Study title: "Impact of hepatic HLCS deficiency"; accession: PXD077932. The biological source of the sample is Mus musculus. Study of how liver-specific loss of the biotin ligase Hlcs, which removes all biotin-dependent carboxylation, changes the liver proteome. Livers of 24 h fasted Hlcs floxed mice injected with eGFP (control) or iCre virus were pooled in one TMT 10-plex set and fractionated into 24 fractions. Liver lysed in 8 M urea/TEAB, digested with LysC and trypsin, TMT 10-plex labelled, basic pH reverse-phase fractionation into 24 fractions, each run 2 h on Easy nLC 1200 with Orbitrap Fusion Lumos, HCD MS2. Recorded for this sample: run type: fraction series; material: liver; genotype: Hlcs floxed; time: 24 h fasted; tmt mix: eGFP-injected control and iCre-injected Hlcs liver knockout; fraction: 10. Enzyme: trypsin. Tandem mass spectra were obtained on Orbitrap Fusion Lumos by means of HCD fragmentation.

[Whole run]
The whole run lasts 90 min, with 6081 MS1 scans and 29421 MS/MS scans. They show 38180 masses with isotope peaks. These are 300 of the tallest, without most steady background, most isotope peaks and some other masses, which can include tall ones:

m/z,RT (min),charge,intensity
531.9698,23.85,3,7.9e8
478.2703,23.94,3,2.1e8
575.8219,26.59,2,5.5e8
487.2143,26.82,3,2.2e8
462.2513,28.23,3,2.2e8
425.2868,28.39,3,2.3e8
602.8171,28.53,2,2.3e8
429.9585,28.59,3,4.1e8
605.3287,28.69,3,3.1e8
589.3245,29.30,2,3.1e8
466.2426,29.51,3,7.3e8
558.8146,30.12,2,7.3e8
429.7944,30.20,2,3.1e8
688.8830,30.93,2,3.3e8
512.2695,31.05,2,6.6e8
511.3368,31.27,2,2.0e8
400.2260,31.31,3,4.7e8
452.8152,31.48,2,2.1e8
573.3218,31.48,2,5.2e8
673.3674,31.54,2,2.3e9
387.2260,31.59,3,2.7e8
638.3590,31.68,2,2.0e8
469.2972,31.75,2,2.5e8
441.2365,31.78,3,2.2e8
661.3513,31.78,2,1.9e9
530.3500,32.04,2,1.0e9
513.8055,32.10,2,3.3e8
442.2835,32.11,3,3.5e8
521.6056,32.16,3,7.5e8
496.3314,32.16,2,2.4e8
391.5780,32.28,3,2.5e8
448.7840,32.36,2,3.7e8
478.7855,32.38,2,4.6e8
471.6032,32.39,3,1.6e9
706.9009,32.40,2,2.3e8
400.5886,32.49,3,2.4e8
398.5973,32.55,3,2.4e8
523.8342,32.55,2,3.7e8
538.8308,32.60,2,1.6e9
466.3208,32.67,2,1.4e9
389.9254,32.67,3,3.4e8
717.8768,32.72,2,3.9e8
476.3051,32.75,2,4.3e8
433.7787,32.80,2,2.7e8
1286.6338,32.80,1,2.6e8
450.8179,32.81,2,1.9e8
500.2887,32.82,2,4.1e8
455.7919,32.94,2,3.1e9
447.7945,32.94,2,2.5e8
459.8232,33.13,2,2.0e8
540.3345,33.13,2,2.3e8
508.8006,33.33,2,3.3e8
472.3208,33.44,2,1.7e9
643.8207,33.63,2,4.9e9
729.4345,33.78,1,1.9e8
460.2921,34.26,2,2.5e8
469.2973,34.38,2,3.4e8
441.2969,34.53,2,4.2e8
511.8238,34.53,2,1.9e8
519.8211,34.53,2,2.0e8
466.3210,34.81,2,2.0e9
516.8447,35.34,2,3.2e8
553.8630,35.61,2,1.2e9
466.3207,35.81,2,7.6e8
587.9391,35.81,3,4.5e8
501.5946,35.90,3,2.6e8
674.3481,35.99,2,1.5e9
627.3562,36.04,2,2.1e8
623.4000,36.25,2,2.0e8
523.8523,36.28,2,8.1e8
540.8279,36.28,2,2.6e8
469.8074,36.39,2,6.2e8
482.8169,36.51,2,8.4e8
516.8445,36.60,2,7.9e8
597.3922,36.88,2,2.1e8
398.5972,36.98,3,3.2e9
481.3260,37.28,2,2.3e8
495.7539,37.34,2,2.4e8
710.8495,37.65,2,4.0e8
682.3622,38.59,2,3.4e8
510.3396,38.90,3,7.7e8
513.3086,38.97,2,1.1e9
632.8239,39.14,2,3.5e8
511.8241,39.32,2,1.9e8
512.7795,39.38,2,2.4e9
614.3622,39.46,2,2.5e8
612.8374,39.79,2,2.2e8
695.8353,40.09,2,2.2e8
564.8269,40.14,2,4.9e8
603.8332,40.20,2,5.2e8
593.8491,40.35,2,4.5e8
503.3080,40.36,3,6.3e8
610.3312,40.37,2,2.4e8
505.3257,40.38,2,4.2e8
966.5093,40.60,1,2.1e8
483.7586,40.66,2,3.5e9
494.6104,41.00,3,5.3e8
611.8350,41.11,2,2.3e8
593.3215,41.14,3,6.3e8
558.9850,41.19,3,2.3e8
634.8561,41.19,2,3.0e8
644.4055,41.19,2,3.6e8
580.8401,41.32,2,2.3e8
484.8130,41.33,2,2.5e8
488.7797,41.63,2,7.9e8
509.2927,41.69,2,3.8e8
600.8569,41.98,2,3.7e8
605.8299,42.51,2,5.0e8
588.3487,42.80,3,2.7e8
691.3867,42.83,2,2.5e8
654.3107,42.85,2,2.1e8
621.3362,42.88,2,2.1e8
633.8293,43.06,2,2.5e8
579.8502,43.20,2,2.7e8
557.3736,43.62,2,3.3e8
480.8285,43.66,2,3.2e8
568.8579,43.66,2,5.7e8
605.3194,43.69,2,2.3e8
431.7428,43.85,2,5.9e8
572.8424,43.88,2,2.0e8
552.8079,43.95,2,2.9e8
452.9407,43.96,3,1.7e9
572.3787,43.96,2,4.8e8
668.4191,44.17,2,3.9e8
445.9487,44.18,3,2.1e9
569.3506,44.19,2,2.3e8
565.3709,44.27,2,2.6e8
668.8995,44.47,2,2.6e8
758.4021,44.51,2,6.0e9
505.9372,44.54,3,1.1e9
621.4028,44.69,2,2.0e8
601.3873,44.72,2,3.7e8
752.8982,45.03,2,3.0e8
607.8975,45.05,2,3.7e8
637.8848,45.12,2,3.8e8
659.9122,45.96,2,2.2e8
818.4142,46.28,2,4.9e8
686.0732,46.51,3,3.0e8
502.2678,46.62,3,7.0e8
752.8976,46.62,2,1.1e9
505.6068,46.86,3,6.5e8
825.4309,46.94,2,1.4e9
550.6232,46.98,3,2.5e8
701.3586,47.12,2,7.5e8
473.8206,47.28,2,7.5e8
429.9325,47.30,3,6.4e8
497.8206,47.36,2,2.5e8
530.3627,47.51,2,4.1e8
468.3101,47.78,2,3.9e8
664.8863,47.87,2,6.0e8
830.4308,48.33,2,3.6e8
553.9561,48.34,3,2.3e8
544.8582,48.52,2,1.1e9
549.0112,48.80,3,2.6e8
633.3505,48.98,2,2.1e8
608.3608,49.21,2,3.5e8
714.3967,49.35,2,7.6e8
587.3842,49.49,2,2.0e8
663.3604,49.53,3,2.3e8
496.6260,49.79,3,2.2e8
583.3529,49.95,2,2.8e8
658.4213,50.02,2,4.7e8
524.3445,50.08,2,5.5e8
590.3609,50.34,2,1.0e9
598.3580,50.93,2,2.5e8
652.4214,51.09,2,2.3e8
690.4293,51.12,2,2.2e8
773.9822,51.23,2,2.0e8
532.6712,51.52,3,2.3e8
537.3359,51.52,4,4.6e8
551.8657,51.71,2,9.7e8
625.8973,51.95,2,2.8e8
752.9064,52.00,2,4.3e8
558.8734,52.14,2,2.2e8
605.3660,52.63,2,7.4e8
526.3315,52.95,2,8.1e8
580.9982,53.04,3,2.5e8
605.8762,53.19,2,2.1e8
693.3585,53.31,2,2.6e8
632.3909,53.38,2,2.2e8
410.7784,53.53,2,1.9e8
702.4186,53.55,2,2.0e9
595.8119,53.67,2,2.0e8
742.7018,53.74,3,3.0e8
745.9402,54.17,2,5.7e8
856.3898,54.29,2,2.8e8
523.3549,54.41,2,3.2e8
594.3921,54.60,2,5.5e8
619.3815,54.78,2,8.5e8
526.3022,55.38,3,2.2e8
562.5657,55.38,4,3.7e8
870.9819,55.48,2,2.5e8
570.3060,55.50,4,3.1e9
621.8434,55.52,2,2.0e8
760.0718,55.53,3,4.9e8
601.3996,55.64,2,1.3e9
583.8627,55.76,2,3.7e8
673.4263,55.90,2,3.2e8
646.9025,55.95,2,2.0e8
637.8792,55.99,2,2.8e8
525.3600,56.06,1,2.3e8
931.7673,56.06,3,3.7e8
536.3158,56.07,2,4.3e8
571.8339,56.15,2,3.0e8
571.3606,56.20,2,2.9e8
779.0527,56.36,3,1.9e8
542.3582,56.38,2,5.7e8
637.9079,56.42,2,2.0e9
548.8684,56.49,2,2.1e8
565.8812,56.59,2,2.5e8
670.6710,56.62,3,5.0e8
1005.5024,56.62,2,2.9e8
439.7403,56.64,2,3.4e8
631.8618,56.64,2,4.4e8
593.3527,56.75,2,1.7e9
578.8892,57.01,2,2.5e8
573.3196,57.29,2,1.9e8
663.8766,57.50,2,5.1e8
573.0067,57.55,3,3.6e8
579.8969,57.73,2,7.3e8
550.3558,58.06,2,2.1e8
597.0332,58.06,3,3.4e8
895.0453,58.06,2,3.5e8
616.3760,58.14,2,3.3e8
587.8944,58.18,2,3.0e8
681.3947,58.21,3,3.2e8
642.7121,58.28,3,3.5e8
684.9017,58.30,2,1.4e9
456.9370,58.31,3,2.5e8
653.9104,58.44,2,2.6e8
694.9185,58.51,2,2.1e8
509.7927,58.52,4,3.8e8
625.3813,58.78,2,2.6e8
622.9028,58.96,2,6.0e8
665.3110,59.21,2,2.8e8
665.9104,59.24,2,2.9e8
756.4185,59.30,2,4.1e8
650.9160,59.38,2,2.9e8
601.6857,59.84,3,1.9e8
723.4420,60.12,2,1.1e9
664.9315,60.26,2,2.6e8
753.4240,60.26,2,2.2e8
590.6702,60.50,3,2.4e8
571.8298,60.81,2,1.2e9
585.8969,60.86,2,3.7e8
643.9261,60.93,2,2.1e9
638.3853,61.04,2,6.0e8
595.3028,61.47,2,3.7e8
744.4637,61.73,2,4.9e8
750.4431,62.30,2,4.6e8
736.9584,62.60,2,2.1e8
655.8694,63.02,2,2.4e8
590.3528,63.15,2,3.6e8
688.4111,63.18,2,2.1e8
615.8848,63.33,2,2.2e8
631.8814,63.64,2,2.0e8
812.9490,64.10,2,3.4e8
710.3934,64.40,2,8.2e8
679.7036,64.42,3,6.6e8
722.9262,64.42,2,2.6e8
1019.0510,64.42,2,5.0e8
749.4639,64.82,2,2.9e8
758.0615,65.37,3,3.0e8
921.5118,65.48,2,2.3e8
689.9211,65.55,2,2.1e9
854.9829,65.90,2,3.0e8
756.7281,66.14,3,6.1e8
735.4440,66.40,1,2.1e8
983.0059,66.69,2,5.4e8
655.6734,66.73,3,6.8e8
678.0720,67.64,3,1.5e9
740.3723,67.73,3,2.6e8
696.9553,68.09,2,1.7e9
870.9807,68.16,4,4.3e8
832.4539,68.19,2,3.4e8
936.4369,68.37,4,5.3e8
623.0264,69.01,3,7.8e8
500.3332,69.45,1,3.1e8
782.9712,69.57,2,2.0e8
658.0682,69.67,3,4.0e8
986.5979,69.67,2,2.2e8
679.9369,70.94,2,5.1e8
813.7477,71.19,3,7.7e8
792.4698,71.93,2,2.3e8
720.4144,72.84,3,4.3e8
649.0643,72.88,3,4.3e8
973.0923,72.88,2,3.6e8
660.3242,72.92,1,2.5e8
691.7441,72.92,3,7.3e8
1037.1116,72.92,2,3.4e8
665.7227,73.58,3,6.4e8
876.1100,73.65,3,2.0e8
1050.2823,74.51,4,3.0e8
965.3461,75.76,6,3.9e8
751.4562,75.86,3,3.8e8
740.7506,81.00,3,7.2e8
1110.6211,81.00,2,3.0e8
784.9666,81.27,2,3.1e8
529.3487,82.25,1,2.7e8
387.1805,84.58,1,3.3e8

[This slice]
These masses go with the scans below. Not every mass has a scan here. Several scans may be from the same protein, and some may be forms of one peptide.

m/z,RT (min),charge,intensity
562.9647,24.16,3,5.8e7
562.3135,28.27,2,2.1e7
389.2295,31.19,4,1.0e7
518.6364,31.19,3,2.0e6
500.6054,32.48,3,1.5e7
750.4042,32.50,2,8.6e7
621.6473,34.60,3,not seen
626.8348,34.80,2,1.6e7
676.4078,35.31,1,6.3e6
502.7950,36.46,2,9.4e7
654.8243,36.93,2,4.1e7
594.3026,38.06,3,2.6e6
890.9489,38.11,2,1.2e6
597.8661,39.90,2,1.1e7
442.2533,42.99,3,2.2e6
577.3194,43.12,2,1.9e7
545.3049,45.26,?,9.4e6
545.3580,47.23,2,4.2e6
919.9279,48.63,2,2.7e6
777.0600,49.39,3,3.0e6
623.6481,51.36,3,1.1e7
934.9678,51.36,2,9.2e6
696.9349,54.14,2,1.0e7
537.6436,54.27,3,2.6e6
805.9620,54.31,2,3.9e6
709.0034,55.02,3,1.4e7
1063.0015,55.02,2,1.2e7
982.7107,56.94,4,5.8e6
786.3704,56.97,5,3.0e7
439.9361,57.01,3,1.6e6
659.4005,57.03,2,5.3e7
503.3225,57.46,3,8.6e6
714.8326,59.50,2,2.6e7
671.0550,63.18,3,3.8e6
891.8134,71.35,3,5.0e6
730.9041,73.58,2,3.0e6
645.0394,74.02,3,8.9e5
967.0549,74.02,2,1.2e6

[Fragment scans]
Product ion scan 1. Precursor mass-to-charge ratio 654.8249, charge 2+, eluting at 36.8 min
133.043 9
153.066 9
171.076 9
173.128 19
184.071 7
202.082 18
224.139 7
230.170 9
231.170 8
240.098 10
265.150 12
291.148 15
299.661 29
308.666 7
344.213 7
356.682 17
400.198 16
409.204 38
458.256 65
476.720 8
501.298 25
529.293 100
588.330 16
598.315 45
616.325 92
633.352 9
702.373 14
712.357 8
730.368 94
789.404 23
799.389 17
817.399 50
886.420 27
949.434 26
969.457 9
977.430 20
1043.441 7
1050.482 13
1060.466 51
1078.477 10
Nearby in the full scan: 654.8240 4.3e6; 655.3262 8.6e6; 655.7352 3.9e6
First choice: [+229.1629]-GGNASNSC[+57.0215]TVL (0.99)
Assignments:
529.293,b4
730.368,b6
616.325,b5
458.256,b3
1060.466,b9-H2O
817.399,b7
598.315,b5-H2O
949.434,a8
501.298,a4
789.404,a7
977.430,b8
202.082,int. SN
799.389,b7-H2O
588.330,a5
702.373,a6
1050.482,a9
1078.477,b9
133.043,immonium C(cam)
230.170,tag ion
231.170,y2
712.357,b6-H2O
184.071,int. SN-H2O
344.213,b2

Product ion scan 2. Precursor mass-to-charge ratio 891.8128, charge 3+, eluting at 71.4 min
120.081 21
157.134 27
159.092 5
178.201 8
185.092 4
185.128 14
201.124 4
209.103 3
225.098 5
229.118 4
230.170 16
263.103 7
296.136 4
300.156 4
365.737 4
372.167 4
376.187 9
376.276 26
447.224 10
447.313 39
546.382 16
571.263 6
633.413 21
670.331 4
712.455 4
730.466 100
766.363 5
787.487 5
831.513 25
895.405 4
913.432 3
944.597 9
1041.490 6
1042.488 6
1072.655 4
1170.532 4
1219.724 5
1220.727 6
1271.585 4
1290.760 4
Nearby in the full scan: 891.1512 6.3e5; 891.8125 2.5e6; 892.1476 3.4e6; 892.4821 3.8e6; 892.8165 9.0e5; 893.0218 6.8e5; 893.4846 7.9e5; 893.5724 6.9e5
First choice: AIFDLEGWQVSHAFQITPSVAK[+229.1629] (0.99)
Assignments:
730.466,y5
447.313,y2
157.134,a2
376.276,y1
831.513,y6
633.413,y4
120.081,immonium F
546.382,y3
230.170,tag ion
185.128,b2
447.224,b4
944.597,y7
376.187,int. IFD
263.103,int. FD
1220.727,y9 13C
1219.724,y9
225.098,int. SH
159.092,immonium W
372.167,int. GWQ
296.136,int. SHA
300.156,int. LEG
365.737,y5++
1072.655,y8
185.092,int. PS
712.455,y5-H2O
201.124,int. DL-CO
1290.760,y10
229.118,int. DL
209.103,int. HA

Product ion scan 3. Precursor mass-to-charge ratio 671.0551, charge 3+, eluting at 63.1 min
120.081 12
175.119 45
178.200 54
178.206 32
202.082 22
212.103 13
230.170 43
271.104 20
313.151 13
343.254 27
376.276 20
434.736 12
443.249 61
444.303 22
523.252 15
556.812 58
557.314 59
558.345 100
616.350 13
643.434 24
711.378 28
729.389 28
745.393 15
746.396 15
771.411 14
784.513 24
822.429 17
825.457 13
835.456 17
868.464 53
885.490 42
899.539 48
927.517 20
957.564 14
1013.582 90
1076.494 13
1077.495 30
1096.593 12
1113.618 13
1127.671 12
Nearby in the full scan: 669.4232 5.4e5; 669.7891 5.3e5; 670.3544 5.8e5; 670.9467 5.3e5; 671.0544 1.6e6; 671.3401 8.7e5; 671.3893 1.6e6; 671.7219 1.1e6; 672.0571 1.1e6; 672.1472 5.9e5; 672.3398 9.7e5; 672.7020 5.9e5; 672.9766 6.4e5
First choice: [+229.1629]-LTNILDGGIPNTELRR (0.99)
Assignments:
558.345,b3
1013.582,b8
443.249,y7++
557.314,y10++ 13C
556.812,y10++
868.464,y7-NH3
899.539,b6
175.119,y1
230.170,tag ion
885.490,y7
711.378,int. PNTELR
343.254,b1
784.513,b5
444.303,b2
771.411,y6-NH3
212.103,int. PN
313.151,int. PNT
434.736,y7-NH3++

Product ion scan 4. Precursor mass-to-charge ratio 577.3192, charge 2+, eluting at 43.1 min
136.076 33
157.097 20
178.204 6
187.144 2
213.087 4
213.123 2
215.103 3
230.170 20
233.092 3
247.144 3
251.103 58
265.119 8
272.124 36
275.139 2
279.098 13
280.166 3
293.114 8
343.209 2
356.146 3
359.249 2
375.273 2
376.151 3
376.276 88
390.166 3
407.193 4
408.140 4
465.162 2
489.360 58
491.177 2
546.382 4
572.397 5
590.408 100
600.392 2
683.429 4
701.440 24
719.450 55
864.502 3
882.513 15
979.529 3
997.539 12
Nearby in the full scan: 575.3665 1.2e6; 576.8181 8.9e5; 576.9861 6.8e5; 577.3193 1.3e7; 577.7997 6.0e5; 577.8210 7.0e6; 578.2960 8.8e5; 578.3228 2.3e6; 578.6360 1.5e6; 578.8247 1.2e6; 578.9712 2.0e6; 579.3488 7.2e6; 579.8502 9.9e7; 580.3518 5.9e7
First choice: not identified

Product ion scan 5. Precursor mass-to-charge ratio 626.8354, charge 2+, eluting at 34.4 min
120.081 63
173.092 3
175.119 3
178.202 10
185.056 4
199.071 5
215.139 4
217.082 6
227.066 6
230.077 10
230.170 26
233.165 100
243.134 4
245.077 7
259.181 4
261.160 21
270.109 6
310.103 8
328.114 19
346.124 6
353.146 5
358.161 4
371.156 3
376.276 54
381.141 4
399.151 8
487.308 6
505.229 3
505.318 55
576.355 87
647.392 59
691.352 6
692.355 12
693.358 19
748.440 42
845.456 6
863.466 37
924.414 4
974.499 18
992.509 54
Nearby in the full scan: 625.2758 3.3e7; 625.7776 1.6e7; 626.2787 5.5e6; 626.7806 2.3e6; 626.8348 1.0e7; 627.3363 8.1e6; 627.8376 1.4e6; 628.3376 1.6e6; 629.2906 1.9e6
First choice: FIEDTAAEK[+229.1629] (0.99)
Assignments:
233.165,a2
576.355,y3
120.081,immonium F
647.392,y4
505.318,y2
992.509,y7
376.276,y1
748.440,y5
863.466,y6
230.170,tag ion
261.160,b2
328.114,int. EDT-H2O
974.499,y7-H2O
245.077,int. ED
487.308,y2-H2O
845.456,y6-H2O
227.066,int. ED-H2O
217.082,int. DT
346.124,int. EDT
199.071,int. DT-H2O
243.134,int. IE
358.161,int. IED
215.139,int. IE-CO
173.092,int. TA
505.229,b4

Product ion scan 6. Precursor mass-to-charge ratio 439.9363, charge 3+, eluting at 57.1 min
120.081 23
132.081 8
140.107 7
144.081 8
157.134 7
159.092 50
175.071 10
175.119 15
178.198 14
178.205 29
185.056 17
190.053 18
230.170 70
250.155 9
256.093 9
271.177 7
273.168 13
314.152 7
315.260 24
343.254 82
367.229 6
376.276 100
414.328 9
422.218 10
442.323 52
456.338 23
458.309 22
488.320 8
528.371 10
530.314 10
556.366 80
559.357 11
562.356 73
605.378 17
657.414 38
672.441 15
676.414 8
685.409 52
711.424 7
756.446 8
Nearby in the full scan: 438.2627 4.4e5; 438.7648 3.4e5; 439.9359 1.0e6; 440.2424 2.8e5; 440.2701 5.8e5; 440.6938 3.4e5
First choice: [+229.1629]-LVNEAWK[+229.1629] (0.99)
Assignments:
376.276,y1
343.254,b1
556.366,b3
562.356,y2
230.170,tag ion
442.323,b2
685.409,b4
159.092,immonium W
657.414,a4
315.260,a1
273.168,y2-NH3++
528.371,a3
414.328,a2
756.446,b5

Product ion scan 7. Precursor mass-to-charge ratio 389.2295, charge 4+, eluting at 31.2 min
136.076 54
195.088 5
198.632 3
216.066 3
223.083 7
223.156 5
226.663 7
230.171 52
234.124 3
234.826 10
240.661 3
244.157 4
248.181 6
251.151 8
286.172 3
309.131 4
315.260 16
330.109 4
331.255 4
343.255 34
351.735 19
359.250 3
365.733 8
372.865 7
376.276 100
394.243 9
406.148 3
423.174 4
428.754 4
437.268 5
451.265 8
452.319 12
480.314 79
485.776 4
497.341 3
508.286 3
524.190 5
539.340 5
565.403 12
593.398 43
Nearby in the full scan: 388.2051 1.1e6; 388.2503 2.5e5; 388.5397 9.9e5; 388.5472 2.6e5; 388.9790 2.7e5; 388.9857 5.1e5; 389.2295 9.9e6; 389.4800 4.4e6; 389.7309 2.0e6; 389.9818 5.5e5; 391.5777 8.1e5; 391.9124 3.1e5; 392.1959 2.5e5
First choice: [+229.1629]-IHLHGNNYK[+229.1629] (0.99)
Assignments:
376.276,y1
480.314,b2
136.076,immonium Y
230.171,tag ion
593.398,b3
343.255,b1
315.260,a1
452.319,a2
565.403,a3
394.243,b5++
365.733,b4++
251.151,int. HL
451.265,b6++
539.340,y2
223.156,int. HL-CO
195.088,int. HG
423.174,int. HGNN
309.131,int. HGN
244.157,b4+++
508.286,b7++
240.661,b2++
359.250,y1-NH3

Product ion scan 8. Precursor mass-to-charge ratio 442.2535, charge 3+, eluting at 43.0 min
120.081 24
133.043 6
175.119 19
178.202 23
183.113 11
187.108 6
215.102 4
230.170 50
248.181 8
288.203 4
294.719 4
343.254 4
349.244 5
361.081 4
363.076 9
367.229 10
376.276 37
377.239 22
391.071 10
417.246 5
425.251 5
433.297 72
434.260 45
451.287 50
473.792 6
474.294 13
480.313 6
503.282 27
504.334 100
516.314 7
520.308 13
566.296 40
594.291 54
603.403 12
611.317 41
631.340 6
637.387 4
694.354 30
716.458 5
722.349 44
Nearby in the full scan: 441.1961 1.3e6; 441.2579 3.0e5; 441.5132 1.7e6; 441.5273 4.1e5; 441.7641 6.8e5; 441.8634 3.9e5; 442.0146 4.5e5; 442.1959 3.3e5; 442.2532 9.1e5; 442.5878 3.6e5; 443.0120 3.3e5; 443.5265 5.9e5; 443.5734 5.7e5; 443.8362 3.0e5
First choice: [+229.1629]-FGC[+57.0215]QVAGK[+229.1629] (0.99)
Assignments:
504.334,y3
433.297,y2
594.291,b3
230.170,tag ion
434.260,b2
722.349,b4
566.296,a3
376.276,y1
694.354,a4
120.081,immonium F
377.239,b1
603.403,y4
133.043,immonium C(cam)
349.244,a1

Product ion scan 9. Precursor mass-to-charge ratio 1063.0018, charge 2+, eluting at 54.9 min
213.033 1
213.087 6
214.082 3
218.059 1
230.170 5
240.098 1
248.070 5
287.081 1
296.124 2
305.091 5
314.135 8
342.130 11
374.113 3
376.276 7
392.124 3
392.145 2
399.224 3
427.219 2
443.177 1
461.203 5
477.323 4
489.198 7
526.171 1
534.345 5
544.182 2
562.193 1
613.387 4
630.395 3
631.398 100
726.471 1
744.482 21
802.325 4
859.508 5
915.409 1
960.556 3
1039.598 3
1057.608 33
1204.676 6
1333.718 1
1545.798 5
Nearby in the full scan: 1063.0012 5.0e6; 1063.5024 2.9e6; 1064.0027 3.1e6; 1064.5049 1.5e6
First choice: SC[+57.0215]GSSTPDEFPTDIPGTK[+229.1629] (0.99)
Assignments:
631.398,y4
1057.608,y8
744.482,y5
342.130,int. PDE
314.135,int. TPD
376.276,y1
489.198,int. PDEF
1204.676,y9
213.087,int. PD
1545.798,y12
248.070,b2
230.170,tag ion
305.091,b3
461.203,int. FPTD
534.345,y3
859.508,y6
477.323,y2
613.387,y4-H2O
960.556,y7
1039.598,y8-H2O
374.113,b4-H2O
392.124,b4
427.219,int. PTDI
296.124,int. TPD-H2O
392.145,int. DEF
726.471,y5-H2O
1333.718,y10
287.081,b3-H2O
562.193,b6-H2O
218.059,int. C[+57.0215]G
443.177,int. TPDE

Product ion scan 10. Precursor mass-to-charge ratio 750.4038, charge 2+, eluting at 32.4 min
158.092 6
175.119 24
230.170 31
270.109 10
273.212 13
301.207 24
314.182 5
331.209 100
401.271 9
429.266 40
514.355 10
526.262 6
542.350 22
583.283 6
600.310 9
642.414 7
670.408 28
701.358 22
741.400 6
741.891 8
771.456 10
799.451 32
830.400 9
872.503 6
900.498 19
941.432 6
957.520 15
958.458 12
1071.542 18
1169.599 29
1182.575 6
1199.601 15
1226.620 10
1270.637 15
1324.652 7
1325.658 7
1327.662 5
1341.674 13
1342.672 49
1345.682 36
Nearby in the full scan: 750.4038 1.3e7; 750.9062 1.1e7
First choice: [+229.1629]-AQLQETGPDGVR (0.99)
Assignments:
331.209,y3
429.266,b2
799.451,b5
230.170,tag ion
1169.599,b9
670.408,b4
175.119,y1
301.207,b1
542.350,b3
701.358,y7
900.498,b6
1071.542,y10
1199.601,y11
957.520,b7
273.212,a1
958.458,y9
1226.620,b10
771.456,a5
514.355,a3
270.109,int. GPD
600.310,y6
830.400,y8
401.271,a2
741.891,prec-NH3++
642.414,a4
583.283,y6-NH3
158.092,y1-NH3
941.432,y9-NH3
741.400,prec-H2O++
1182.575,y11-NH3
872.503,a6
526.262,y5-NH3
314.182,y3-NH3

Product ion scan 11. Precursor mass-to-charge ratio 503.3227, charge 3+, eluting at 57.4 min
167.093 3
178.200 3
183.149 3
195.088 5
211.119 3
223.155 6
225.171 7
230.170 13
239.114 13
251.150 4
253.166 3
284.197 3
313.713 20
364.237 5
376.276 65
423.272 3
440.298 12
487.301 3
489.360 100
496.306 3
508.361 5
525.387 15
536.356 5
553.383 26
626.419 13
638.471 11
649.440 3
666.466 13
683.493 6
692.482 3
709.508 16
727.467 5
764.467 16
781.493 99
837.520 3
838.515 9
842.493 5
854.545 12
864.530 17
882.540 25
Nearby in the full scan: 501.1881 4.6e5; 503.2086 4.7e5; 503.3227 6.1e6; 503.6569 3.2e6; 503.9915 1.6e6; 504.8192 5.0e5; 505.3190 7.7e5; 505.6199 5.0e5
First choice: RILGLLDTHLK[+229.1629] (0.99)
Assignments:
489.360,y2
781.493,b7
376.276,y1
553.383,b5
882.540,b8
313.713,y3++
864.530,b8-H2O
764.467,b7-NH3
525.387,a5
626.419,y3
230.170,tag ion
666.466,b6
239.114,int. TH
854.545,a8
440.298,b4
638.471,a6
223.155,int. HL-CO
364.237,y4++
536.356,b5-NH3
727.467,y4
842.493,y5
251.150,int. HL
211.119,int. TH-CO
649.440,b6-NH3
423.272,b4-NH3
253.166,b2-NH3
284.197,int. ILG

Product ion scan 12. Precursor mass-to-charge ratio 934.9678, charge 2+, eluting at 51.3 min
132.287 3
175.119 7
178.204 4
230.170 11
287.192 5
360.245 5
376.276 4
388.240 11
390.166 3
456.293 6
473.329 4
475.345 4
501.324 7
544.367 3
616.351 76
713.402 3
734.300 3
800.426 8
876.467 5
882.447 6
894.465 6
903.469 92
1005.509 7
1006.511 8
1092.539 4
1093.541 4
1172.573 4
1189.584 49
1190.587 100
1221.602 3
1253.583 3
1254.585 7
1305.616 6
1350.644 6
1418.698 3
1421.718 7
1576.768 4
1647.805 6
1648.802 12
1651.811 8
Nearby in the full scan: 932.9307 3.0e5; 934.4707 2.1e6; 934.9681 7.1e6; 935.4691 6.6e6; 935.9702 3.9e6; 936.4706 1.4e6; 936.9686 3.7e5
First choice: [+229.1629]-GTLDPYESQEVM[+15.9949]VR (0.99)
Assignments:
616.351,b4
1189.584,y10-CH4SO
388.240,b2
230.170,tag ion
800.426,y7-CH4SO
1006.511,b7 13C
175.119,y1
1005.509,b7
501.324,b3
456.293,y4-CH4SO
876.467,b6
287.192,b1
360.245,a2
1093.541,b8 13C
473.329,a3
1092.539,b8
1253.583,y10
734.300,int. PYESQE
713.402,b5
390.166,int. PYE

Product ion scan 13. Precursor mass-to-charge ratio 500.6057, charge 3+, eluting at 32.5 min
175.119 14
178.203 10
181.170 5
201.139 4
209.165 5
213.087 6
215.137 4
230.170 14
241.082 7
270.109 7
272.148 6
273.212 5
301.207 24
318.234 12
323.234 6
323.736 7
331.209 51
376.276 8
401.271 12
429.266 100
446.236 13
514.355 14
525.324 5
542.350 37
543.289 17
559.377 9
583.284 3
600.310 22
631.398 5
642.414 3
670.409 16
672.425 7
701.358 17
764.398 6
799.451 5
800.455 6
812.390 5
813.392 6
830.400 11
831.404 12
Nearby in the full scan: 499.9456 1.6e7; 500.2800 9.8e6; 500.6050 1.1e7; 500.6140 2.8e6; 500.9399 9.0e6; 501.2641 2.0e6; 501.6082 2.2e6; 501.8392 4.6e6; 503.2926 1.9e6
Same neutral mass as scan 10, in a different charge state and at about the same time. Recurring here: that scan's b3, b4, b5, y1, y3, y6, y7 and y8.
First choice: [+229.1629]-AQLQETGPDGVR (0.99)
Assignments:
429.266,b2
331.209,y3
542.350,b3
301.207,b1
600.310,y6
543.289,y5
701.358,y7
670.409,b4
514.355,a3
230.170,tag ion
175.119,y1
446.236,y4
401.271,a2
830.400,y8
270.109,int. GPD
272.148,y5++
213.087,int. PD
273.212,a1
799.451,b5
812.390,y8-H2O
525.324,b3-NH3
642.414,a4
583.284,y6-NH3

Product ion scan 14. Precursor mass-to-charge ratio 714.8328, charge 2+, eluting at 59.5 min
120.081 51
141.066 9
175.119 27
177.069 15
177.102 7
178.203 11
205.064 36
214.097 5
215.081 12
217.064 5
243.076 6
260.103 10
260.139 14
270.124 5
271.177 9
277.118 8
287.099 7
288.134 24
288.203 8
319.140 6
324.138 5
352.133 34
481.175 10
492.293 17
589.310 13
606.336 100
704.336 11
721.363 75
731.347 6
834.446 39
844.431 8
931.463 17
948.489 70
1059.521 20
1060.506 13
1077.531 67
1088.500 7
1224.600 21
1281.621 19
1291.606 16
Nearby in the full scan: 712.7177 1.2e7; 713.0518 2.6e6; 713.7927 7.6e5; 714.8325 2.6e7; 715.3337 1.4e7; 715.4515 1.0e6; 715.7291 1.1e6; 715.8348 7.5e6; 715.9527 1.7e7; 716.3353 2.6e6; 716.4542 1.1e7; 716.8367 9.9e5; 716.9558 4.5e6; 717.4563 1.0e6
First choice: M[+15.9949]GFENIDNGFLR (0.99)
Assignments:
606.336,y5
721.363,y6
948.489,y8
1077.531,y9
120.081,immonium F
834.446,y7
205.064,b2
352.133,b3
175.119,y1
288.134,b3-CH4SO
1224.600,y10
1059.521,y9-H2O
1281.621,y11
492.293,y4
931.463,y8-NH3
177.069,a2
589.310,y5-NH3
1060.506,y9-NH3
704.336,y6-NH3
481.175,b4
271.177,y2-NH3
141.066,b2-CH4SO
288.203,y2
277.118,int. FE
287.099,int. DNG
319.140,int. NGF
324.138,a3

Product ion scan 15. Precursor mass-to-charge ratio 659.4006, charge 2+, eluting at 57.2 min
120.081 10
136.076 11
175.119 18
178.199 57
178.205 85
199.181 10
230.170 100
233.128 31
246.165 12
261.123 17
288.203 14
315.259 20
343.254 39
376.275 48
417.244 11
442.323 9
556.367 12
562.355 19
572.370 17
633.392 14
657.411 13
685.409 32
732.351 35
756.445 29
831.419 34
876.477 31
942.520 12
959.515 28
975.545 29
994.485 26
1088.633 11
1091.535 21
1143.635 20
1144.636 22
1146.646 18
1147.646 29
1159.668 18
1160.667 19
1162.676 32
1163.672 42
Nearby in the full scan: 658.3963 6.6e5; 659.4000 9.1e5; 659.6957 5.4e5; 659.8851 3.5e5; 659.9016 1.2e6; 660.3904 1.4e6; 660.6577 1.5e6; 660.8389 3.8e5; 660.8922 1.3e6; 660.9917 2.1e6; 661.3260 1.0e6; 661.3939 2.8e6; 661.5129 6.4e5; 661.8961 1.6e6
The same neutral mass as scan 6, at another charge and at about the same time. Recurring here: that scan's b1, b2, b3, b4, b5, y1 and y2.
First choice: [+229.1629]-LVNEAWK[+229.1629] (0.99)
Assignments:
230.170,tag ion
376.275,y1
343.254,b1
685.409,b4
876.477,y5
975.545,y6
756.445,b5
315.259,a1
562.355,y2
633.392,y3
657.411,a4
556.367,b3
942.520,b6
442.323,b2

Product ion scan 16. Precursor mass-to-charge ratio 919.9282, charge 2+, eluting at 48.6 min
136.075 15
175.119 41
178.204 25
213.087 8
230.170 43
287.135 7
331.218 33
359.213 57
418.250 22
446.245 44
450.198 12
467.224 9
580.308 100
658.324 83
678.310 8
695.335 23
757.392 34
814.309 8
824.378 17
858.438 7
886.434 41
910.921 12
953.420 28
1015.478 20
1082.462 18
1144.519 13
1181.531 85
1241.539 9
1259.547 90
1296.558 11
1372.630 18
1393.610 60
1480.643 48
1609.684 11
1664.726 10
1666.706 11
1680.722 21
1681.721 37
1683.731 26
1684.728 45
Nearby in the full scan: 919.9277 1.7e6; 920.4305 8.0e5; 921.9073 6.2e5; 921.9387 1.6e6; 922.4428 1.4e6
First choice: [+229.1629]-ESPDVEEEDLYER (0.99)
Assignments:
580.308,y4
1259.547,b9
1181.531,y9
658.324,b4
1393.610,y11
359.213,b1
1480.643,y12
446.245,b2
230.170,tag ion
886.434,b6
175.119,y1
757.392,b5
331.218,a1
953.420,y7
695.335,y5
418.250,a2
1015.478,b7
1082.462,y8
1372.630,b10
824.378,y6
136.075,immonium Y
1144.519,b8
450.198,y3-NH3
910.921,prec-H2O++
1296.558,y10
1664.726,b12
467.224,y3
1241.539,b9-H2O
678.310,y5-NH3
213.087,int. PD
858.438,a6
287.135,y2-NH3

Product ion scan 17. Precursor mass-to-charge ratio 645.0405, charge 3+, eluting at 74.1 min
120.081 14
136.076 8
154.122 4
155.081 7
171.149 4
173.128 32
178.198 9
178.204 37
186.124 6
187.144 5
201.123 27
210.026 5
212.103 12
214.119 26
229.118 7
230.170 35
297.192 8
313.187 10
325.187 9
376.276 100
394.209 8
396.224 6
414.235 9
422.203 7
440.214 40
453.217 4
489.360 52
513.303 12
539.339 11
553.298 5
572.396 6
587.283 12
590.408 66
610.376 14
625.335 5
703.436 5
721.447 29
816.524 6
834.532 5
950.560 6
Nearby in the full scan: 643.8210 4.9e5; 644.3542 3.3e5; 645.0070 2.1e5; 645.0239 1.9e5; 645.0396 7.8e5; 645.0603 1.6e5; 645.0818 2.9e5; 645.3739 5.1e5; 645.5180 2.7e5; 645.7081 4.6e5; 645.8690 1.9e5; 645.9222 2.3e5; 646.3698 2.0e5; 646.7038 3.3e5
First choice: TVVNVFPGGLDLMTLK[+229.1629] (0.99)
Assignments:
376.276,y1
590.408,y3
489.360,y2
440.214,int. PGGLD
230.170,tag ion
173.128,a2
721.447,y4
201.123,b2
214.119,int. VN
120.081,immonium F
212.103,int. PGG
513.303,b5
313.187,int. VVN
414.235,b4
325.187,int. PGGL
155.081,int. PG
229.118,int. LD
186.124,int. VN-CO
396.224,b4-H2O
816.524,y5-H2O
572.396,y3-H2O
834.532,y5
553.298,int. PGGLDL
703.436,y4-H2O

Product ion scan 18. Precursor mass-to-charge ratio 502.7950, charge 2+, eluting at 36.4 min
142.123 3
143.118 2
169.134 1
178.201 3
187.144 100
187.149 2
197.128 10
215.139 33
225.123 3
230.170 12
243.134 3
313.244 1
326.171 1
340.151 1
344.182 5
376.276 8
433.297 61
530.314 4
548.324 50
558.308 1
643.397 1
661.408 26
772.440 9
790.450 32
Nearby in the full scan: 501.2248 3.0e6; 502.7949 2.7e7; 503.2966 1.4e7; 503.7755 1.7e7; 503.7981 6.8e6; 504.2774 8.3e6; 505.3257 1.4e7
First choice: TIELDGK[+229.1629] (0.98)
Assignments:
187.144,a2
433.297,y2
548.324,y3
215.139,b2
790.450,y5
661.408,y4
230.170,tag ion
197.128,b2-H2O
772.440,y5-H2O
376.276,y1
344.182,b3
530.314,y3-H2O
225.123,int. IE-H2O
243.134,int. IE
643.397,y4-H2O
326.171,b3-H2O

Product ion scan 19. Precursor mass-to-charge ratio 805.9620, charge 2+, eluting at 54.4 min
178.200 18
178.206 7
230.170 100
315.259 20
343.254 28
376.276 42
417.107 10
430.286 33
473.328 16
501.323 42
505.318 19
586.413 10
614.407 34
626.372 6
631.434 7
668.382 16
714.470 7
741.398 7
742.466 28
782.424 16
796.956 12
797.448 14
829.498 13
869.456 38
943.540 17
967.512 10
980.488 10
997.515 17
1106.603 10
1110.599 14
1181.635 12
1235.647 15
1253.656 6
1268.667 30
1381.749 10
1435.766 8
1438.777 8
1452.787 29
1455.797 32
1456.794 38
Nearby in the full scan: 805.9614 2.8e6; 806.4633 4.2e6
First choice: [+229.1629]-LSALQSNYEK[+229.1629] (0.99)
Assignments:
230.170,tag ion
376.276,y1
501.323,b3
869.456,y5
614.407,b4
430.286,b2
1268.667,y9
343.254,b1
742.466,b5
315.259,a1
505.318,y2
997.515,y6
943.540,b7
782.424,y4
473.328,a3
668.382,y3
1235.647,b9
797.448,prec-NH3++
1110.599,y7
829.498,b6
1181.635,y8
796.956,prec-H2O++
586.413,a4
980.488,y6-NH3
1106.603,b8
714.470,a5

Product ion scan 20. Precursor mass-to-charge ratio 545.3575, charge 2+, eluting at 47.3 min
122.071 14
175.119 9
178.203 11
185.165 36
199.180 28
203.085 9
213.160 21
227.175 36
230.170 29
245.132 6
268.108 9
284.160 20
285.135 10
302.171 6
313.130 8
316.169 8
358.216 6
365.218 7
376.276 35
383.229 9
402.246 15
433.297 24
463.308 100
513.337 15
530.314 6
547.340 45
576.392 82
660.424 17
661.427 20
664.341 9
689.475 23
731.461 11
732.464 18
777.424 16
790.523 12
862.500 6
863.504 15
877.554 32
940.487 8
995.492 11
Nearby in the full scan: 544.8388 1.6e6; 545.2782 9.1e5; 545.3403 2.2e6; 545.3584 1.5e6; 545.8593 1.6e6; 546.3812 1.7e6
First choice: LVSTLISK[+229.1629] (0.99)
Assignments:
463.308,y2
576.392,y3
227.175,int. LI
185.165,a2
376.276,y1
877.554,y6
230.170,tag ion
199.180,int. LI-CO
689.475,y4
213.160,b2
284.160,int. STL-H2O
790.523,y5
383.229,b4-H2O
302.171,int. STL

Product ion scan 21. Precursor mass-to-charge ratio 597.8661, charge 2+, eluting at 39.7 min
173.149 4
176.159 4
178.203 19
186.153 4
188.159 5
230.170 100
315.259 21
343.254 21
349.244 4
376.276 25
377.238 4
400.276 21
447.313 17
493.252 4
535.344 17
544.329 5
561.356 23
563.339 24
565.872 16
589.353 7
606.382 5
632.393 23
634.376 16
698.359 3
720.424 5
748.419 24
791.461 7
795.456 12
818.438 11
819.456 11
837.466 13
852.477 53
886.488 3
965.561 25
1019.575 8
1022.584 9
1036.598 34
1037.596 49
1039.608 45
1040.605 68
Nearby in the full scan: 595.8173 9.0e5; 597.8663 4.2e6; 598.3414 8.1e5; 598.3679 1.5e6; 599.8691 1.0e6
First choice: [+229.1629]-LGYANAK[+229.1629] (0.99)
Assignments:
230.170,tag ion
852.477,y6
376.276,y1
563.339,b3
748.419,b5
561.356,y3
632.393,y4
315.259,a1
343.254,b1
400.276,b2
535.344,a3
447.313,y2
634.376,b4
795.456,y5
819.456,b6
791.461,a6
589.353,prec-NH3++
606.382,a4
720.424,a5
544.329,y3-NH3

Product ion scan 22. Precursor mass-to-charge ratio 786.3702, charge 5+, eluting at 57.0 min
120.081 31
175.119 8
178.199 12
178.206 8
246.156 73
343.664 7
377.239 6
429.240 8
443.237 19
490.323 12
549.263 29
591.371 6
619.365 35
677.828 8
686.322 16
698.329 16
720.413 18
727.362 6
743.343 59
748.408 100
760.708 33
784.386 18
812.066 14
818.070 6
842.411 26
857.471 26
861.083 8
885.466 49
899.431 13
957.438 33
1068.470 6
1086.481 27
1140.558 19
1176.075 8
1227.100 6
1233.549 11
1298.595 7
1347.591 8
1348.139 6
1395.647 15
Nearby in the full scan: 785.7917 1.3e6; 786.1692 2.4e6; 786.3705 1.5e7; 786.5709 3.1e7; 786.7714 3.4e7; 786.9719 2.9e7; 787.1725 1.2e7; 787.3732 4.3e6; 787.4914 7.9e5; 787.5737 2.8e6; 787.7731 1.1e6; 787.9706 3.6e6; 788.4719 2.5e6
First choice: [+229.1629]-FLEEHPGGEEVLREQAGGDATENFEDVGHSTDAR (0.99)
Assignments:
748.408,b4
246.156,y2
743.343,y7
885.466,b5
619.365,b3
957.438,y9
760.708,b19+++
120.081,immonium F
549.263,y5
1086.481,y10
857.471,a5
842.411,y8
443.237,b5++
1140.558,b19++
720.413,a4
784.386,b20+++
686.322,y6
490.323,b2
1233.549,y11
861.083,b22+++
677.828,b10++
1176.075,b20++
175.119,y1
1347.591,y12
343.664,y6++
377.239,b1
727.362,b11++
591.371,a3
818.070,b21+++
1068.470,y10-H2O
1348.139,b23++

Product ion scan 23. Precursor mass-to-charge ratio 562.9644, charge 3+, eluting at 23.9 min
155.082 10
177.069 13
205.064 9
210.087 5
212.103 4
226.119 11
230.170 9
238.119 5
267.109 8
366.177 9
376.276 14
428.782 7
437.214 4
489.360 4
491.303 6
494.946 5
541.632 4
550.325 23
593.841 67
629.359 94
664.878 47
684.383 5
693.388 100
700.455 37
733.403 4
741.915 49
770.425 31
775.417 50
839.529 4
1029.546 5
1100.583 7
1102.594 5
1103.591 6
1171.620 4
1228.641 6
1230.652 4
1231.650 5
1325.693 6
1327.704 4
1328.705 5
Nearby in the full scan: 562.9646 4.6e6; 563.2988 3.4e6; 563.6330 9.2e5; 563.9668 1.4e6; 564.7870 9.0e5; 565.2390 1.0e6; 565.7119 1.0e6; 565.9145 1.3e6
First choice: M[+15.9949]GPGAASGGERPNLK[+229.1629] (0.99)
Assignments:
693.388,y12++
629.359,y10++
593.841,y9++
741.915,y13++
664.878,y11++
700.455,y4
770.425,y14++
550.325,y8++
376.276,y1
177.069,a2
226.119,int. PGA
155.082,int. GP
230.170,tag ion
366.177,b5-CH4SO
205.064,b2
428.782,y5++
238.119,b3-CH4SO
494.946,y13+++
684.383,y12-H2O++
489.360,y2
541.632,prec-CH4SO+++
437.214,b6-CH4SO
212.103,int. PN
839.529,y5-NH3
733.403,y13-NH3++

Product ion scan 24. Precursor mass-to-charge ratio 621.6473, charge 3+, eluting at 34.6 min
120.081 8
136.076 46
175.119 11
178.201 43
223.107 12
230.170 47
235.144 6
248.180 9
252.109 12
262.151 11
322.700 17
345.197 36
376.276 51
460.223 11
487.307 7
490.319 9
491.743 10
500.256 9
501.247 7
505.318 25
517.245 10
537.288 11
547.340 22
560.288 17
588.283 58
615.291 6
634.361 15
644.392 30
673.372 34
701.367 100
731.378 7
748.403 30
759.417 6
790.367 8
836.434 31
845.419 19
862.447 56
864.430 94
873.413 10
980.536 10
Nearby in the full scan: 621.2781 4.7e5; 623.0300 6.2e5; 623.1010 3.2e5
First choice: [+229.1629]-N[+0.9840]DGALYHNNEEK[+229.1629] (0.99)
Assignments:
701.367,b5
864.430,b6
588.283,b4
862.447,y5
376.276,y1
230.170,tag ion
136.076,immonium Y
345.197,b1
673.372,a5
836.434,a6
748.403,y4
505.318,y2
845.419,y5-NH3
560.288,a4
634.361,y3
252.109,int. HN
460.223,b2
517.245,b3
491.743,y6-NH3++
500.256,y6++
731.378,y4-NH3
487.307,y2-H2O
501.247,b7++
615.291,b9++

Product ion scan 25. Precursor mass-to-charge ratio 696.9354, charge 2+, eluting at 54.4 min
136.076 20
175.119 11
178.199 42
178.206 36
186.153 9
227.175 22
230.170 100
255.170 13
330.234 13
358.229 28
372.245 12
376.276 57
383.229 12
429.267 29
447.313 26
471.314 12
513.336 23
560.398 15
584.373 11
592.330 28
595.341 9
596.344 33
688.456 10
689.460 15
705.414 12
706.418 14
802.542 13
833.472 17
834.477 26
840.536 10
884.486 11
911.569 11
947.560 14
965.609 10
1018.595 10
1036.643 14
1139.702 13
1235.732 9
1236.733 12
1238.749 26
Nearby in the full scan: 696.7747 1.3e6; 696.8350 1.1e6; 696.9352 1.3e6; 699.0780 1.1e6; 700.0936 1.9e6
First choice: [+229.1629]-QAYIQLAK[+229.1629] (0.99)
Assignments:
230.170,tag ion
376.276,y1
429.267,b2
592.330,b3
358.229,b1
447.313,y2
136.076,immonium Y
833.472,b5
560.398,y3
330.234,a1
705.414,b4
688.456,y4

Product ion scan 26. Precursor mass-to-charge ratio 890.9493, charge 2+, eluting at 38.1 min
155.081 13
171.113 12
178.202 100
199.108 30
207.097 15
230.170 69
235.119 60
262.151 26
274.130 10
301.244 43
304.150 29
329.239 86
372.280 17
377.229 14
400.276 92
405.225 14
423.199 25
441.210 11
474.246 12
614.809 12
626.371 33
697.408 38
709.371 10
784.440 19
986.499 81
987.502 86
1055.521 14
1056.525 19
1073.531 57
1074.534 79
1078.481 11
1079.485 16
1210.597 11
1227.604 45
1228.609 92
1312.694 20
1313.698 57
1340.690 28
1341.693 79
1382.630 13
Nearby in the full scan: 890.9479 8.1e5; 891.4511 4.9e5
First choice: [+229.1629]-VAPEASSDSPGLHPTS (0.99)
Assignments:
400.276,b2
329.239,b1
987.502,b8 13C
986.499,b8
230.170,tag ion
235.119,int. HP
1073.531,b9
1227.604,b11
301.244,a1
697.408,b5
626.371,b4
199.108,int. PT
304.150,y3
1340.690,b12
423.199,y4-H2O
1312.694,a12
784.440,b6
372.280,a2
207.097,y2
1055.521,b9-H2O
405.225,int. PGLH
155.081,int. PG
171.113,int. GL
441.210,y4

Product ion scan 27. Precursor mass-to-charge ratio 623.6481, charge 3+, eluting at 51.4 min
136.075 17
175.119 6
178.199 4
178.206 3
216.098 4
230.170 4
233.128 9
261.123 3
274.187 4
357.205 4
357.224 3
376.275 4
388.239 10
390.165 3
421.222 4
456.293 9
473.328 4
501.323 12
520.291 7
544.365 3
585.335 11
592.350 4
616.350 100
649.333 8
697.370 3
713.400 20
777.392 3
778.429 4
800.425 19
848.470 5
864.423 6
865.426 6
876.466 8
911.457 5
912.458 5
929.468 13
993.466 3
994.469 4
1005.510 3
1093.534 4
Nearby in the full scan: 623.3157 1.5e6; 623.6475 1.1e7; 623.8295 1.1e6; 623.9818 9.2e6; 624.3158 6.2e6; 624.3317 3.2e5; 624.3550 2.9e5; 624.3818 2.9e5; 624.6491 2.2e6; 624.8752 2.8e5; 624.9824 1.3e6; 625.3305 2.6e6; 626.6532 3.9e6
Same neutral mass as scan 12, at another charge and at about the same time. The peaks in common include that scan's b2, b3, b4, b5, b6, b7 and y1.
First choice: [+229.1629]-GTLDPYESQEVM[+15.9949]VR (0.99)
Assignments:
616.350,b4
713.400,b5
800.425,y7-CH4SO
136.075,immonium Y
929.468,y8-CH4SO
501.323,b3
585.335,y5-CH4SO
388.239,b2
456.293,y4-CH4SO
233.128,int. PY-CO
876.466,b6
649.333,y5
520.291,y4
175.119,y1
865.426,y7 13C
864.423,y7
848.470,a6
421.222,y3
473.328,a3
230.170,tag ion
274.187,y2
216.098,int. SQ
993.466,y8
261.123,int. PY
777.392,y6
1005.510,b7
390.165,int. PYE
357.224,y3-CH4SO

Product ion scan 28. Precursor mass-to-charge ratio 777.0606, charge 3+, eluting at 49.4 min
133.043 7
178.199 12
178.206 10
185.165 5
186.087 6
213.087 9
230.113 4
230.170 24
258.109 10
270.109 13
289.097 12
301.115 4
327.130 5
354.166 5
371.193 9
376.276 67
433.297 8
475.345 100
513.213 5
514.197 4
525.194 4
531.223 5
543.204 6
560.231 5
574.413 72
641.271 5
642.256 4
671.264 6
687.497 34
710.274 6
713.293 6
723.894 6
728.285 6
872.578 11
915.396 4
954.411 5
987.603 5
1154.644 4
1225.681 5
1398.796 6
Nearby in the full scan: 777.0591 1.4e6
First choice: QELC[+57.0215]QAGGAGPDGTDGQLVVK[+229.1629] (0.99)
Assignments:
475.345,y2
574.413,y3
376.276,y1
687.497,y4
230.170,tag ion
270.109,int. GPD
289.097,int. C[+57.0215]Q
872.578,y6
258.109,b2
371.193,b3
213.087,int. PD
133.043,immonium C(cam)
713.293,b6-NH3
186.087,int. GQ
543.204,int. PDGTDG
354.166,b3-NH3
531.223,b4
987.603,y7
954.411,b10-H2O
641.271,b5-H2O
513.213,b4-H2O
327.130,int. GPDG
915.396,b9
642.256,b5-NH3
301.115,int. DGQ
230.113,a2
514.197,b4-NH3

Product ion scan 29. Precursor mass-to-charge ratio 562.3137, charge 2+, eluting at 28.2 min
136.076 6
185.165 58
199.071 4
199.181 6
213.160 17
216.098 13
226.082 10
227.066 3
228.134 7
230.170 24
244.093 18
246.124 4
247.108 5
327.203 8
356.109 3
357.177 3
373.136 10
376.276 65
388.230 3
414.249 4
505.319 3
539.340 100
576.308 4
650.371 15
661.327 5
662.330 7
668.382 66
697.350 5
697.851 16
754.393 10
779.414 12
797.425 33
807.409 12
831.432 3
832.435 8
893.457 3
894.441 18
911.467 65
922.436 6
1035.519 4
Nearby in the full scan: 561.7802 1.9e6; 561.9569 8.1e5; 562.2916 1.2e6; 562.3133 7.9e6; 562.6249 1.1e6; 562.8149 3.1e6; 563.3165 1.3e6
First choice: VINEEYK[+229.1629] (0.99)
Assignments:
539.340,y2
668.382,y3
911.467,y5
376.276,y1
185.165,a2
797.425,y4
230.170,tag ion
244.093,int. NE
894.441,y5-NH3
213.160,b2
650.371,y3-H2O
216.098,int. NE-CO
779.414,y4-H2O
373.136,int. NEE
226.082,int. NE-H2O
327.203,b3
228.134,int. IN
136.076,immonium Y
893.457,y5-H2O
357.177,int. INE

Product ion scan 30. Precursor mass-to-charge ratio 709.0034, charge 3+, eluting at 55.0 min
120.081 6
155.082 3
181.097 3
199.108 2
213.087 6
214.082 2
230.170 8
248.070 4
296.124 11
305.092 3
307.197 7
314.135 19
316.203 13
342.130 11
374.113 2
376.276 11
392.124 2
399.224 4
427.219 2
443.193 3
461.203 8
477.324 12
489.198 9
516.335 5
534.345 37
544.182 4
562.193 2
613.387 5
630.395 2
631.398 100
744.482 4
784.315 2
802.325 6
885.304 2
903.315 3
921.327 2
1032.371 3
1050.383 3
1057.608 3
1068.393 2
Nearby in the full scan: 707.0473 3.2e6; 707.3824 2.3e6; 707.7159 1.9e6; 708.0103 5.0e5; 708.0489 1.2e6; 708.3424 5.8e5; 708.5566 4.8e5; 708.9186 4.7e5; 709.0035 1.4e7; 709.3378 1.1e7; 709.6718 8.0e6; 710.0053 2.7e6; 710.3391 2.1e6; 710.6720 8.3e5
The same neutral mass as scan 9, in a different charge state and at about the same time. Shared peaks include scan 9's b3, b4, y1, y2, y3, y4, y5 and y8.
First choice: SC[+57.0215]GSSTPDEFPTDIPGTK[+229.1629] (0.99)
Assignments:
631.398,y4
534.345,y3
314.135,int. TPD
316.203,y4++
477.324,y2
376.276,y1
296.124,int. TPD-H2O
342.130,int. PDE
489.198,int. PDEF
230.170,tag ion
461.203,int. FPTD
307.197,y4-H2O++
120.081,immonium F
213.087,int. PD
516.335,y3-H2O
613.387,y4-H2O
248.070,b2
744.482,y5
305.092,b3
1057.608,y8
1050.383,b10-H2O
155.082,int. PG
181.097,int. TP-H2O
903.315,b9-H2O
392.124,b4
1068.393,b10
921.327,b9
199.108,int. TP
562.193,b6-H2O
427.219,int. PTDI
374.113,b4-H2O

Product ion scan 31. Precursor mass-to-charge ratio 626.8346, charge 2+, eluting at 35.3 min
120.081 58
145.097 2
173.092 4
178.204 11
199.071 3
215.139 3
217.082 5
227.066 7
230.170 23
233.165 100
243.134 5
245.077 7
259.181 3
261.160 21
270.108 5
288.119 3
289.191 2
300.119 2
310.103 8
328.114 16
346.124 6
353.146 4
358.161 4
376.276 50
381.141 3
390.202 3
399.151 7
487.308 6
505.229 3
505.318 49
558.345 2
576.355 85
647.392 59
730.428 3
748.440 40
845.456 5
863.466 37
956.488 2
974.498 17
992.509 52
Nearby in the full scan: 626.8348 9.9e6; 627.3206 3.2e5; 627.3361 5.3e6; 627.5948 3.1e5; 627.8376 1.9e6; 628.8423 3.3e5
The same precursor as scan 5. Shared peaks include that scan's b4, y1, y2, y3, y4, y5, y6 and y7.
First choice: FIEDTAAEK[+229.1629] (0.99)
Assignments:
233.165,a2
576.355,y3
647.392,y4
120.081,immonium F
992.509,y7
376.276,y1
505.318,y2
748.440,y5
863.466,y6
230.170,tag ion
261.160,b2
974.498,y7-H2O
328.114,int. EDT-H2O
245.077,int. ED
227.066,int. ED-H2O
487.308,y2-H2O
346.124,int. EDT
217.082,int. DT
243.134,int. IE
270.108,int. DTA-H2O
845.456,y6-H2O
358.161,int. IED
173.092,int. TA
215.139,int. IE-CO
390.202,b3
199.071,int. DT-H2O
288.119,int. DTA
505.229,b4
730.428,y5-H2O
145.097,int. TA-CO
558.345,y3-H2O

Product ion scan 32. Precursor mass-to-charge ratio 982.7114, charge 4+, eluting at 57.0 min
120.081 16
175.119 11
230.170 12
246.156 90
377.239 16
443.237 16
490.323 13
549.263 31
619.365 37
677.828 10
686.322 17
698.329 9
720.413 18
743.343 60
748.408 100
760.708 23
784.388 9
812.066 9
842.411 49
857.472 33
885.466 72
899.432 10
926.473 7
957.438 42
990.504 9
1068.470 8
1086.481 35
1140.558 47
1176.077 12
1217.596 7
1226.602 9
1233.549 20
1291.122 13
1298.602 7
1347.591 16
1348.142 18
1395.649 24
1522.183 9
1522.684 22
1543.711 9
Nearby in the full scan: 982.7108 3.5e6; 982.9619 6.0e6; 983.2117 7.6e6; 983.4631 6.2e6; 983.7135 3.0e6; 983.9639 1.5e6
The same neutral mass as scan 22, at another charge and at about the same time. Shared peaks include scan 22's y5, y6, y7, y8, y9, y10, y11 and y12.
First choice: [+229.1629]-FLEEHPGGEEVLREQAGGDATENFEDVGHSTDAR (0.99)
Assignments:
748.408,b4
246.156,y2
885.466,b5
743.343,y7
842.411,y8
1140.558,b19++
957.438,y9
619.365,b3
1086.481,y10
857.472,a5
549.263,y5
760.708,b19+++
1522.684,y29++ 13C
1233.549,y11
720.413,a4
1348.142,b23++
686.322,y6
377.239,b1
1347.591,y12
443.237,b5++
120.081,immonium F
490.323,b2
1291.122,b22++
230.170,tag ion
1176.077,b20++
175.119,y1
677.828,b10++
1522.183,y29++
990.504,b15++
1543.711,b26++
1226.602,b21++
784.388,b20+++
1068.470,y10-H2O
926.473,b14++
1217.596,b21-H2O++

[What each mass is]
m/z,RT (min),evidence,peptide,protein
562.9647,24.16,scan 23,M[+15.9949]GPGAASGGERPNLK[+229.1629],Rab1b
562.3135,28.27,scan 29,VINEEYK[+229.1629],Rbbp7 (or a close relative)
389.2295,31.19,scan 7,[+229.1629]-IHLHGNNYK[+229.1629],Ttpa
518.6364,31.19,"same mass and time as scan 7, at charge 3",[+229.1629]-IHLHGNNYK[+229.1629],Ttpa
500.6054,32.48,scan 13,[+229.1629]-AQLQETGPDGVR,Cyp27a1
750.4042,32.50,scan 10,[+229.1629]-AQLQETGPDGVR,Cyp27a1
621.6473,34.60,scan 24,[+229.1629]-N[+0.9840]DGALYHNNEEK[+229.1629],Spryd7
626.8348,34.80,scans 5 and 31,FIEDTAAEK[+229.1629],Acy1
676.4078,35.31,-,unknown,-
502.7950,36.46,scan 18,TIELDGK[+229.1629],Rab1b (or a close relative)
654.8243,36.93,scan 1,[+229.1629]-GGNASNSC[+57.0215]TVL,Khk
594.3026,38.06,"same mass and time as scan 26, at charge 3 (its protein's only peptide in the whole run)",[+229.1629]-VAPEASSDSPGLHPTS,Trmu (rests on one peptide)
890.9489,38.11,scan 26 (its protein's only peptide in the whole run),[+229.1629]-VAPEASSDSPGLHPTS,Trmu (rests on one peptide)
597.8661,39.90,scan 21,[+229.1629]-LGYANAK[+229.1629],Eif2s3x (or a close relative)
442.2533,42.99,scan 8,[+229.1629]-FGC[+57.0215]QVAGK[+229.1629],Khk
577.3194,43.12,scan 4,unknown,-
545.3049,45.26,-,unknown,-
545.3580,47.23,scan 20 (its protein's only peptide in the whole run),LVSTLISK[+229.1629],Ipo9 (rests on one peptide)
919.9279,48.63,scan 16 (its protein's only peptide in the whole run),[+229.1629]-ESPDVEEEDLYER,Ifit3 (rests on one peptide)
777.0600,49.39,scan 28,QELC[+57.0215]QAGGAGPDGTDGQLVVK[+229.1629],Rdh14
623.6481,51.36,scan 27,[+229.1629]-GTLDPYESQEVM[+15.9949]VR,Pafah2
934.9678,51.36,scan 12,[+229.1629]-GTLDPYESQEVM[+15.9949]VR,Pafah2
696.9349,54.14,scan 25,[+229.1629]-QAYIQLAK[+229.1629],Tfam
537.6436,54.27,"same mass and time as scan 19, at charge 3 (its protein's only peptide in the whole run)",[+229.1629]-LSALQSNYEK[+229.1629],Eea1 (rests on one peptide)
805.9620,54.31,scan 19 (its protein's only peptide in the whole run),[+229.1629]-LSALQSNYEK[+229.1629],Eea1 (rests on one peptide)
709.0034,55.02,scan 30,SC[+57.0215]GSSTPDEFPTDIPGTK[+229.1629],Eif2s3x
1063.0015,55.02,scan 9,SC[+57.0215]GSSTPDEFPTDIPGTK[+229.1629],Eif2s3x
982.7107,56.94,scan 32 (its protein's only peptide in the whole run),[+229.1629]-FLEEHPGGEEVLREQAGGDATENFEDVGHSTDAR,Cyb5a (rests on one peptide)
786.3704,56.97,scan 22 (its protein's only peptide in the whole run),[+229.1629]-FLEEHPGGEEVLREQAGGDATENFEDVGHSTDAR,Cyb5a (rests on one peptide)
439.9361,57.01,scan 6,[+229.1629]-LVNEAWK[+229.1629],Tfam
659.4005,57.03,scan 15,[+229.1629]-LVNEAWK[+229.1629],Tfam
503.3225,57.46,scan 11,RILGLLDTHLK[+229.1629],Eef1g
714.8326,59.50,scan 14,M[+15.9949]GFENIDNGFLR,Acox2
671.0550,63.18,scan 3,[+229.1629]-LTNILDGGIPNTELRR,Acox2
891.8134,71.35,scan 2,AIFDLEGWQVSHAFQITPSVAK[+229.1629],Ttpa
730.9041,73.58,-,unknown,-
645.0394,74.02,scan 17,TVVNVFPGGLDLMTLK[+229.1629],Pafah2
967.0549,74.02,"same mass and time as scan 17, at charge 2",TVVNVFPGGLDLMTLK[+229.1629],Pafah2

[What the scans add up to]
- Scans 1 and 8: 2 peptides of Ketohexokinase (Khk, P97328). These scans cover residues 40-50 and 280-287 of its 298 residues.
- Scans 2 and 7: 2 peptides of Alpha-tocopherol transfer protein (Ttpa, Q8BWP5). These scans cover residues 156-177 and 222-230 of its 278 residues.
- Scans 3 and 14: 2 peptides of Peroxisomal acyl-coenzyme A oxidase 2 (Acox2, Q9QXD1). These scans cover residues 36-51 and 245-256 of its 681 residues.
- Scans 6, 15 and 25: 2 peptides of Transcription factor A, mitochondrial (Tfam, P40630). These scans cover residues 183-189 and 197-204 of its 243 residues.
- Scans 9, 21 and 30: 2 peptides of Eukaryotic translation initiation factor 2 subunit 3, X-linked (Eif2s3x, Q9Z0N1). These scans cover residues 81-87 and 104-121 of its 472 residues. 1 of the peptides could also come from a close relative.
- Scans 12, 17 and 27: 2 peptides of Platelet-activating factor acetylhydrolase 2, cytoplasmic (Pafah2, Q8VDG7). These scans cover residues 205-220 and 336-349 of its 390 residues.
- Scans 18 and 23: 2 peptides of Ras-related protein Rab-1B (Rab1b, Q9D1G1). These scans cover residues 49-55 and 173-187 of its 201 residues. 1 of the peptides could also come from a close relative.